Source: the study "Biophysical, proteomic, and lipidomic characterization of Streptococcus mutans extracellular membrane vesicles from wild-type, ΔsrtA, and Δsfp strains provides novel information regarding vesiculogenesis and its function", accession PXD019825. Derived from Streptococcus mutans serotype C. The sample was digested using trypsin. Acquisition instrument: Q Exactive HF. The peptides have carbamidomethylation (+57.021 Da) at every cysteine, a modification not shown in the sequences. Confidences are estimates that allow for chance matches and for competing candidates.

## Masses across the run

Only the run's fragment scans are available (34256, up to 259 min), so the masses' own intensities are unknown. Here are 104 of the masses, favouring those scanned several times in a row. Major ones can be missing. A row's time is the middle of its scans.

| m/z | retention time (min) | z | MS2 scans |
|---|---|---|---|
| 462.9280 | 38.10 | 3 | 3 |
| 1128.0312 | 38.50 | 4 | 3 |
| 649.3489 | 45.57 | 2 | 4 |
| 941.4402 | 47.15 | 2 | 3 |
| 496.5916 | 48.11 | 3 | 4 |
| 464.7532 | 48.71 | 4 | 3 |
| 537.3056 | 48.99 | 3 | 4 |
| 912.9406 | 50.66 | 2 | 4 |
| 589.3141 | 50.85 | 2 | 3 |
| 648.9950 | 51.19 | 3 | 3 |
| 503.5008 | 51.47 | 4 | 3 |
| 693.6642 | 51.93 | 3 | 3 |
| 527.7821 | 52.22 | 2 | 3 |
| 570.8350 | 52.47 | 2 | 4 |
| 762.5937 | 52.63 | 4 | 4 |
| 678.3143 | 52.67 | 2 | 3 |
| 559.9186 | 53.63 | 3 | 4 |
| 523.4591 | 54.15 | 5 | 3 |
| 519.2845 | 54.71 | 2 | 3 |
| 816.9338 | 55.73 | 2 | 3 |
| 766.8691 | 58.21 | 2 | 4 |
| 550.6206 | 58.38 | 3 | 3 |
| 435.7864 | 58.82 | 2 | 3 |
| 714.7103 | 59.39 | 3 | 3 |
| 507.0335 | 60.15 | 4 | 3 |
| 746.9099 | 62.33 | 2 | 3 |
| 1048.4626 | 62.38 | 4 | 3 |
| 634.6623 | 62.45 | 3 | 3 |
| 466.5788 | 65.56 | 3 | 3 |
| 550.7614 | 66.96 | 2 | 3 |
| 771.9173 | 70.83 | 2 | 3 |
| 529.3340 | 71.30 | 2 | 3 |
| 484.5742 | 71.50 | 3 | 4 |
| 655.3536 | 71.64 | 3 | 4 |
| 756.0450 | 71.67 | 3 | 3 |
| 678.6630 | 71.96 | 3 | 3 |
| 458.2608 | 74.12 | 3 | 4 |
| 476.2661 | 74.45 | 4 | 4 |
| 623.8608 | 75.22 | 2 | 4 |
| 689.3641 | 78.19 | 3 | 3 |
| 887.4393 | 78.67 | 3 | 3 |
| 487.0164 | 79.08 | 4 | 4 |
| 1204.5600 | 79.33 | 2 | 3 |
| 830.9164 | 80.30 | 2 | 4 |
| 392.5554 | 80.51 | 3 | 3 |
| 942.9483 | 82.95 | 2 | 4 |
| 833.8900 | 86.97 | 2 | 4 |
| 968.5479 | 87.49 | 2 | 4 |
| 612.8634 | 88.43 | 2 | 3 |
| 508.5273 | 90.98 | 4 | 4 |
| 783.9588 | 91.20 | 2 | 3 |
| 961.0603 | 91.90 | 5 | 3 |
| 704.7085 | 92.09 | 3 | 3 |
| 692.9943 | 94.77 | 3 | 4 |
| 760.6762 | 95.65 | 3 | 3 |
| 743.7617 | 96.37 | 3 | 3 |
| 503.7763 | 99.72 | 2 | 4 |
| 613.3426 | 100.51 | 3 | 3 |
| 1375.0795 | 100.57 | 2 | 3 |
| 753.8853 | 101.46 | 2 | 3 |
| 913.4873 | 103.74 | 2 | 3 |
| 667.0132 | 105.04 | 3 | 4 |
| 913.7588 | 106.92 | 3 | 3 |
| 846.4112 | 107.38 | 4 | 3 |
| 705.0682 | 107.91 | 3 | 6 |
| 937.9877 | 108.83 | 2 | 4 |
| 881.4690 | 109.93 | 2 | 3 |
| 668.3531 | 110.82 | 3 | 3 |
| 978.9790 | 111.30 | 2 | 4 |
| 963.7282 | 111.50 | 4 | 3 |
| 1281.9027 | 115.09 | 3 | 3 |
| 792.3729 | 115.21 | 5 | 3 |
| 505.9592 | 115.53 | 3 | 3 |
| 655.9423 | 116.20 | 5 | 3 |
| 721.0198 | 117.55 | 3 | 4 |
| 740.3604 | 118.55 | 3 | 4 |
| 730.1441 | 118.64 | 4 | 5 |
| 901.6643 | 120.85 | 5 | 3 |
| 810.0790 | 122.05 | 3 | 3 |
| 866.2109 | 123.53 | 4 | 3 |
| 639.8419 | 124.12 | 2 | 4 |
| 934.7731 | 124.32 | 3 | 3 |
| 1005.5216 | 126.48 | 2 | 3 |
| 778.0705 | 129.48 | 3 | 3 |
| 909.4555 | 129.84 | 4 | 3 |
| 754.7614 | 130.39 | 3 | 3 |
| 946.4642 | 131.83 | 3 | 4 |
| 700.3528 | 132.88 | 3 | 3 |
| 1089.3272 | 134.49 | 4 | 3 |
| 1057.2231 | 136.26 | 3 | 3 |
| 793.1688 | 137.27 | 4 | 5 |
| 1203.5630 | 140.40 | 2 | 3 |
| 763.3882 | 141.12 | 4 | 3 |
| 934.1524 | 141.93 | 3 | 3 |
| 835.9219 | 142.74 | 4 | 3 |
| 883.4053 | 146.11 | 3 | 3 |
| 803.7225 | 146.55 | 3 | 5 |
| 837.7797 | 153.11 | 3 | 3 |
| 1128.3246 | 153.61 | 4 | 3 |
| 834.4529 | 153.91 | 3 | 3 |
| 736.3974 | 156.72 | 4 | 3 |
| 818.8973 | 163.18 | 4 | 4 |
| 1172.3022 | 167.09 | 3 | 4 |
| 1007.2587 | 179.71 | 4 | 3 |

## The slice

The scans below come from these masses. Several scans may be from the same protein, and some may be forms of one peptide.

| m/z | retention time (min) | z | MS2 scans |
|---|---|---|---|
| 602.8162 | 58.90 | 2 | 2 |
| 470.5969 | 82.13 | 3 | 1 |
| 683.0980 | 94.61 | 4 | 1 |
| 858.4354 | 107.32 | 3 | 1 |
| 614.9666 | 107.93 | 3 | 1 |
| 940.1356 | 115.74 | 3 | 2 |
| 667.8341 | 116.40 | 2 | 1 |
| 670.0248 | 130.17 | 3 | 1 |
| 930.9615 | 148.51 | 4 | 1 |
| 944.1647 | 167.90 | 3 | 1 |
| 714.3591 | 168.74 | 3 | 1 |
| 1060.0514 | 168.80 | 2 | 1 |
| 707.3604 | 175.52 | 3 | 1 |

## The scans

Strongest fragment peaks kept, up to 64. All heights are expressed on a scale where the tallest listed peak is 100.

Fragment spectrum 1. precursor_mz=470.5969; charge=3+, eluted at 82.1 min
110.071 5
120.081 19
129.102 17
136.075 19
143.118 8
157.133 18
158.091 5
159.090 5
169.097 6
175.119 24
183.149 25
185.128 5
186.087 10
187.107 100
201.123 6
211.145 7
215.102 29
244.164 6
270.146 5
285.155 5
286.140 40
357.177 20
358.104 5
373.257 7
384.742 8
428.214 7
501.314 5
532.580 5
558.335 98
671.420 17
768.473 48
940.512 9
Peptide matches:
1) DVAALGDPIGQVVR: secure, 99%
Protein: Gamma-glutamyl phosphate reductase (proA, Q8DVM9)
Explained peaks: 157.133 [int(AL-CO)], 158.091 [y1-NH3], 175.119 [y1], 183.149 [int(PI-CO)], 185.128 [int(AL)], 186.087 [int(GQ)], 187.107 [a2], 211.145 [int(PI)], 215.102 [b2], 285.155 [int(GQV)], 286.140 [b3], 357.177 [b4], 373.257 [y3], 384.742 [y7++], 501.314 [y4], 558.335 [y5], 671.420 [y6], 768.473 [y7], 940.512 [y9]

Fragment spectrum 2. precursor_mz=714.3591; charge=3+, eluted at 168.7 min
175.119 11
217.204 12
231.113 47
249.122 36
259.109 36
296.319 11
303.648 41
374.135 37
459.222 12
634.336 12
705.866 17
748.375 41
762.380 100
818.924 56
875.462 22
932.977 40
Peptide matches:
1) EFDLLNALVENINQVMTR plus a sodium ion in place of a proton (+21.982 Da), site not determined: uncertain, 40%
Protein: Transcriptional regulatory protein DltR (gcrR, Q9S151), if the peptide is right
Explained peaks: 175.119 [y1], 249.122 [a2], 259.109 [b2-H2O], 374.135 [b3-H2O], 634.336 [y5], 748.375 [y6], 762.380 [y13++], 818.924 [y14++], 875.462 [y15++], 932.977 [y16++]

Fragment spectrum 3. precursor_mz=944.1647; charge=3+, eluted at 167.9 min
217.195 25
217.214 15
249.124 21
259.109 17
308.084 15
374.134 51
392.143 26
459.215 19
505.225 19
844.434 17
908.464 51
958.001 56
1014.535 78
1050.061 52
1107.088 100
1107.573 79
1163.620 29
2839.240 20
Peptide matches:
1) EFDLLNALVENINQVMTREELLAR: probable, 90%
Protein: Transcriptional regulatory protein DltR (gcrR, Q9S151)
Explained peaks: 249.124 [a2], 259.109 [b2-H2O], 374.134 [b3-H2O], 392.143 [b3], 505.225 [b4], 908.464 [y15++], 958.001 [y16++], 1014.535 [y17++], 1050.061 [y18++], 1107.088 [y19++], 1163.620 [y20++]

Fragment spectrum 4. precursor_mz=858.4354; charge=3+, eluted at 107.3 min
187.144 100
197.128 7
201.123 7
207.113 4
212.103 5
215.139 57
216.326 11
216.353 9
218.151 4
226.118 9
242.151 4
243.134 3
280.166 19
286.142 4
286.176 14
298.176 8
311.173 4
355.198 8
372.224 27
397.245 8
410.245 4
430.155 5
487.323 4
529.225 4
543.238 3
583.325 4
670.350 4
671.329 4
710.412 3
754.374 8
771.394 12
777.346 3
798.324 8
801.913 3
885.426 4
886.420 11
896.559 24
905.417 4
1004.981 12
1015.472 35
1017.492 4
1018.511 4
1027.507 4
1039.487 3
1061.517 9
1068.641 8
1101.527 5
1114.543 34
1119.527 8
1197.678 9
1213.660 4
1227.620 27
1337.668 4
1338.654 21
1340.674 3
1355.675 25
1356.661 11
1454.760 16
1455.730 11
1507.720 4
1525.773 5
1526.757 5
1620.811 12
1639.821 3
Peptide matches:
1) TLASFGLDENAVQLVEDTSHEVAK: probable, 90%
Protein: Gamma-glutamyl phosphate reductase (proA, Q8DVM9)
Explained peaks: 187.144 [a2], 197.128 [b2-H2O], 201.123 [y2-NH3], 215.139 [b2], 218.151 [y2], 242.151 [int(QL)], 286.142 [int(GLD)], 286.176 [b3], 355.198 [b4-H2O], 430.155 [int(DENA)], 583.325 [y5], 670.350 [y6], 754.374 [y7-NH3], 771.394 [y7], 886.420 [y8], 1015.472 [y9], 1018.511 [y19-H2O++], 1027.507 [y19++], 1101.527 [b11-H2O], 1114.543 [y10], 1119.527 [b11], 1227.620 [y11], 1337.668 [y12-H2O], 1338.654 [y12-NH3], 1355.675 [y12], 1454.760 [y13], 1525.773 [y14], 1639.821 [y15]

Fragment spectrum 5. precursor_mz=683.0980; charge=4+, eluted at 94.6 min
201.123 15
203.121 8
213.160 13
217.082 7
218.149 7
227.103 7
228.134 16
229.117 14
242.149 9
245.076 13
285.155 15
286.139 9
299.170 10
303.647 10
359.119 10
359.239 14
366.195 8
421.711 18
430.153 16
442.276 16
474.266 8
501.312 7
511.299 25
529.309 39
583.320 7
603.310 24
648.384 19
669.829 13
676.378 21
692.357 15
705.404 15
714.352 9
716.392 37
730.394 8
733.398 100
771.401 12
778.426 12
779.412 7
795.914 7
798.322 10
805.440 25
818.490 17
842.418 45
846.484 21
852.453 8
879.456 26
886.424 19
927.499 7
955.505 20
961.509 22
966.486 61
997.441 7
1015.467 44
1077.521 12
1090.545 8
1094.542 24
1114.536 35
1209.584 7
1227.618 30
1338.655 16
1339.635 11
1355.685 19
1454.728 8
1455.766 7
Compared with scan 4, the neutral mass is about 156.08 Da heavier. The peaks in common include scan 4's y2, y5, y7, y8, y9, y10, y11 and y12.
Peptide matches:
1) RTLASFGLDENAVQLVEDTSHEVAK: secure, 99%
Protein: Gamma-glutamyl phosphate reductase (proA, Q8DVM9)
Explained peaks: 201.123 [y2-NH3], 213.160 [int(LV)], 217.082 [int(DT)], 218.149 [y2], 228.134 [int(VQ)], 229.117 [int(LD)], 242.149 [int(QL)], 245.076 [int(DE)], 285.155 [int(NAV)], 286.139 [int(GLD)], 299.170 [int(AVQ)], 359.119 [int(DEN)], 430.153 [int(DENA)], 442.276 [b4], 501.312 [a5], 511.299 [b5-H2O], 529.309 [b5], 583.320 [y5], 648.384 [a6], 669.829 [y12-NH3++], 676.378 [b6], 705.404 [a7], 733.398 [b7], 771.401 [y7], 818.490 [a8], 846.484 [b8], 886.424 [y8], 961.509 [b9], 1015.467 [y9], 1090.545 [b10], 1114.536 [y10], 1227.618 [y11], 1338.655 [y12-NH3], 1355.685 [y12]
Apparently also in the isolation window: LM[+15.9949]RPEAQIQSYIEDALR, 3+, precursor 683.69. Ions: 359.239 [y3], 474.266 [y4], 603.310 [y5], 716.392 [y6], 842.418 [b7], 879.456 [y7], 955.505 [b8], 966.486 [y8], 1094.542 [y9]

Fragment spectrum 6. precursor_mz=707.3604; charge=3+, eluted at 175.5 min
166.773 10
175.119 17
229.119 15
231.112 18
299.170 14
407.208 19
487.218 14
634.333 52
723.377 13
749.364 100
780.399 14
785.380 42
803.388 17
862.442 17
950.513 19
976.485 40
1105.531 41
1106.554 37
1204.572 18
Peptide matches:
1) EFDLLNALVENIN[+0.9840]QVMTR: probable, 90%
Protein: Transcriptional regulatory protein DltR (gcrR, Q9S151)
Explained peaks: 175.119 [y1], 229.119 [int(DL)], 299.170 [int(LNA)], 407.208 [y3], 487.218 [b4-H2O], 634.333 [y5], 749.364 [y6], 785.380 [b7-H2O], 803.388 [b7], 862.442 [y7], 976.485 [y8], 1105.531 [y9]

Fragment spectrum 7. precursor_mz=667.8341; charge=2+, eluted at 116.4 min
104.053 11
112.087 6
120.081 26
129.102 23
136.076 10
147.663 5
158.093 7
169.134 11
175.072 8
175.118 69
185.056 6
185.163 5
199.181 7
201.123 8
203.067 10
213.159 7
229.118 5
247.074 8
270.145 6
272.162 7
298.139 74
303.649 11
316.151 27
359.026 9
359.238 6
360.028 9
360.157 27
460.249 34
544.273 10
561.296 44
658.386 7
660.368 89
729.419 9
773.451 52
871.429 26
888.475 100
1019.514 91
Peptide matches:
1) DSIMDIVTGLDR: secure, 99%
Protein: Transcriptional regulatory protein DltR (gcrR, Q9S151)
Explained peaks: 104.053 [M immonium], 112.087 [R-NH3 immonium], 158.093 [y1-NH3], 175.072 [a2], 175.118 [y1], 185.056 [b2-H2O], 185.163 [int(IV-CO)], 201.123 [int(SI)], 203.067 [b2], 213.159 [int(IV)], 229.118 [int(DI)], 247.074 [int(MD)], 272.162 [int(TGL)], 298.139 [b3-H2O], 316.151 [b3], 360.157 [int(IMD)], 460.249 [y4], 544.273 [y5-NH3], 561.296 [y5], 660.368 [y6], 773.451 [y7], 888.475 [y8], 1019.514 [y9]

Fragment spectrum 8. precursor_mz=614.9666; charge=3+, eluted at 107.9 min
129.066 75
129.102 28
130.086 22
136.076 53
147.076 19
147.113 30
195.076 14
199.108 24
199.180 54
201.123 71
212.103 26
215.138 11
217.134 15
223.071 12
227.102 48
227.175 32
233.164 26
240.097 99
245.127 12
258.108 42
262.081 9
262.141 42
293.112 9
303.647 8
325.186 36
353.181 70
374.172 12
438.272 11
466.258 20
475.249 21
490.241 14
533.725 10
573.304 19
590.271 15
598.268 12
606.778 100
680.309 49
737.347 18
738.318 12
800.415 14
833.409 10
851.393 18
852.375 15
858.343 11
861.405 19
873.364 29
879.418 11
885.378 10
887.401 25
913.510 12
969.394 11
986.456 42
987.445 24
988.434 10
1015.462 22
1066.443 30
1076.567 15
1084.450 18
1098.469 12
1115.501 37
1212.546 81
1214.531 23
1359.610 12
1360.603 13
Peptide matches: unidentified

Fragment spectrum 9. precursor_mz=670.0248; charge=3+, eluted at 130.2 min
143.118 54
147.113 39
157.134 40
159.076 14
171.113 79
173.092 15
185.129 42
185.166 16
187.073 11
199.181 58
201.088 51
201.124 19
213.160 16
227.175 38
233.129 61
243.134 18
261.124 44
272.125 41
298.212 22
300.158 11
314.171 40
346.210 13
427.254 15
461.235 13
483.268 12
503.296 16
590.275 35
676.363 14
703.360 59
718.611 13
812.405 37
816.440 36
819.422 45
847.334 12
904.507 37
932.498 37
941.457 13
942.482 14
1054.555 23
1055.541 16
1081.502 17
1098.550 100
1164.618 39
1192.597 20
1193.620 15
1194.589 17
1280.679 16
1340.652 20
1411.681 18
Peptide matches:
1) VAEALLAELPYILEENAK + a sodium ion in place of a proton (+21.982 Da) (site open): probable, 90%
Protein: Gamma-glutamyl phosphate reductase (proA, Q8DVM9)
Explained peaks: 143.118 [a2], 147.113 [y1], 171.113 [b2], 201.124 [y2-NH3], 272.125 [int(AEA)], 298.212 [int(ALL)], 300.158 [b3], 314.171 [int(EAL)], 427.254 [int(EALL)], 461.235 [y4], 590.275 [y5], 703.360 [y6], 816.440 [y7], 819.422 [b8], 904.507 [a9], 932.498 [b9], 1340.652 [y11], 1411.681 [y12]

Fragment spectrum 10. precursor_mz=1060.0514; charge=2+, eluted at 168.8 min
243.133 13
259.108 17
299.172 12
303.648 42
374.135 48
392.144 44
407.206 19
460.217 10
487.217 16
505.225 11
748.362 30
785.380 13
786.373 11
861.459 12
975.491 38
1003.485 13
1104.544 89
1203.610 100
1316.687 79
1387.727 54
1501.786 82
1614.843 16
Compared with scan 6, this peptide measures about 0.97 Da lighter. Shared peaks include scan 6's y3. Shifted by that mass: that scan's y7 to 861.459, y9 to 1104.544.
Peptide matches:
1) EFDLLNALVENINQVMTR: secure, 99%
Protein: Transcriptional regulatory protein DltR (gcrR, Q9S151)
Explained peaks: 259.108 [b2-H2O], 299.172 [int(LNA)], 374.135 [b3-H2O], 392.144 [b3], 407.206 [y3], 460.217 [int(QVMT)], 487.217 [b4-H2O], 505.225 [b4], 748.362 [y6], 785.380 [b7-H2O], 786.373 [b7-NH3], 861.459 [y7], 975.491 [y8], 1104.544 [y9], 1203.610 [y10], 1316.687 [y11], 1387.727 [y12], 1501.786 [y13], 1614.843 [y14]

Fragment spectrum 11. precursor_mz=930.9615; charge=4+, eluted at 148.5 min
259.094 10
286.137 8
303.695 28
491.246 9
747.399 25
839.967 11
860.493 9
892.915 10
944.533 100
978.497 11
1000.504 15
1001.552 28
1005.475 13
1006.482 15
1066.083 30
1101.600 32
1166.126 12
Peptide matches: none found

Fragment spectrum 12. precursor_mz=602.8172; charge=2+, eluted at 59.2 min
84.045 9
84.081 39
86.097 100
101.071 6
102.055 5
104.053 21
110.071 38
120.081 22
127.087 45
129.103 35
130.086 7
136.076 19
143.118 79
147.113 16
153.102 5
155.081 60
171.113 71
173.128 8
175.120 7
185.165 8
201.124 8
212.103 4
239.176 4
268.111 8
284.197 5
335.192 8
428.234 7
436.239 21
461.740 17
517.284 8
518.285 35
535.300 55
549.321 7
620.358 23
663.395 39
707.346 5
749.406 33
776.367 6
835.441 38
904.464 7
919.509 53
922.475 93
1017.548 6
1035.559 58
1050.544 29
Peptide matches:
1) GPMGLEALTSTK: secure, 99%
Protein: Gamma-glutamyl phosphate reductase (proA, Q8DVM9)
Explained peaks: 84.045 [E-H2O immonium], 84.081 [K-NH3 immonium], 86.097 [L/I immonium], 102.055 [E immonium], 104.053 [M immonium], 127.087 [a2], 129.103 [y1-H2O], 130.086 [y1-NH3], 147.113 [y1], 155.081 [b2], 268.111 [b3-H2O], 335.192 [y3], 436.239 [y4], 549.321 [y5], 620.358 [y6], 749.406 [y7], 919.509 [y9], 1050.544 [y10]

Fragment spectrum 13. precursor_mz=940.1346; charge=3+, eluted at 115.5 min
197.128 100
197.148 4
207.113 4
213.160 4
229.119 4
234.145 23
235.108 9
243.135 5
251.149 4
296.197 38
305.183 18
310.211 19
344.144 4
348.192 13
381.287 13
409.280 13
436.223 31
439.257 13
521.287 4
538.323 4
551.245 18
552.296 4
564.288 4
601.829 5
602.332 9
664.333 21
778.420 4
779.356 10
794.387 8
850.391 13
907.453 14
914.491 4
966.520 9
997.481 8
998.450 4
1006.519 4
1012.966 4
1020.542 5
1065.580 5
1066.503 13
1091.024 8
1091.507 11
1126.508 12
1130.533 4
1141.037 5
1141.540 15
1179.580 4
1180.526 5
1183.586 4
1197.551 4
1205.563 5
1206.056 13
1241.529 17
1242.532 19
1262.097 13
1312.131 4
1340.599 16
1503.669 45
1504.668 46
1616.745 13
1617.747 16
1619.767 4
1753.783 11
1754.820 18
Peptide matches:
1) VPVIETGVGNVHIYVDEFADLDMASK: secure, 99%
Protein: Gamma-glutamyl phosphate reductase (proA, Q8DVM9)
Explained peaks: 197.128 [b2], 213.160 [int(VI)], 229.119 [int(DL)], 234.145 [y2], 243.135 [int(IE)], 251.149 [int(HI)], 296.197 [b3], 305.183 [y3], 310.211 [int(PVI)], 344.144 [int(VDE)], 381.287 [a4], 409.280 [b4], 436.223 [y4], 439.257 [int(PVIE)], 538.323 [b5], 551.245 [y5], 601.829 [b12++], 664.333 [y6], 779.356 [y7], 850.391 [y8], 966.520 [b10], 997.481 [y9], 1020.542 [b19++], 1065.580 [b11], 1126.508 [y10], 1141.037 [y21++], 1183.586 [b22-NH3++], 1205.563 [y22++], 1206.056 [y22++ M+1], 1241.529 [y11], 1242.532 [y11 M+1], 1262.097 [y23++], 1340.599 [y12], 1503.669 [y13], 1504.668 [y13 M+1], 1616.745 [y14], 1617.747 [y14 M+1], 1753.783 [y15]

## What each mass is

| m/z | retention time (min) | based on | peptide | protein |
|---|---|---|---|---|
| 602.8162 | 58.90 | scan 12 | GPMGLEALTSTK | proA |
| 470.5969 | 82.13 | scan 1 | DVAALGDPIGQVVR | proA |
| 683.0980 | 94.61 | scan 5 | RTLASFGLDENAVQLVEDTSHEVAK | proA |
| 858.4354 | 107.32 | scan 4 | TLASFGLDENAVQLVEDTSHEVAK | proA |
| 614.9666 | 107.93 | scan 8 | no label | - |
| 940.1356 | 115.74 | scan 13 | VPVIETGVGNVHIYVDEFADLDMASK | proA |
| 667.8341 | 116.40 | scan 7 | DSIMDIVTGLDR | gcrR |
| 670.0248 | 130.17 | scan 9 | VAEALLAELPYILEENAK plus a sodium ion in place of a proton (+21.982 Da), site not determined | proA |
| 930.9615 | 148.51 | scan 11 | no label | - |
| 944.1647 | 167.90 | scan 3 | EFDLLNALVENINQVMTREELLAR | gcrR |
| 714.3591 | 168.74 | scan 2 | EFDLLNALVENINQVMTR + a sodium ion in place of a proton (+21.982 Da) (site open) (only a guess) | gcrR, if the peptide is right |
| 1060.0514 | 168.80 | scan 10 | EFDLLNALVENINQVMTR | gcrR |
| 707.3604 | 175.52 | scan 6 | EFDLLNALVENIN[+0.9840]QVMTR | gcrR |

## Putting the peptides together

- Scans 1, 4, 5, 9, 12 and 13: 6 peptides of Gamma-glutamyl phosphate reductase (proA, Q8DVM9). These scans cover residues 33-50, 84-97, 163-187, 217-242 and 394-405 of its 416 residues.
- Scans 3, 6, 7 and 10: 3 peptides of Transcriptional regulatory protein DltR (gcrR, Q9S151). These scans cover residues 83-94 and 160-183 of its 230 residues. Scan 2 may belong here too.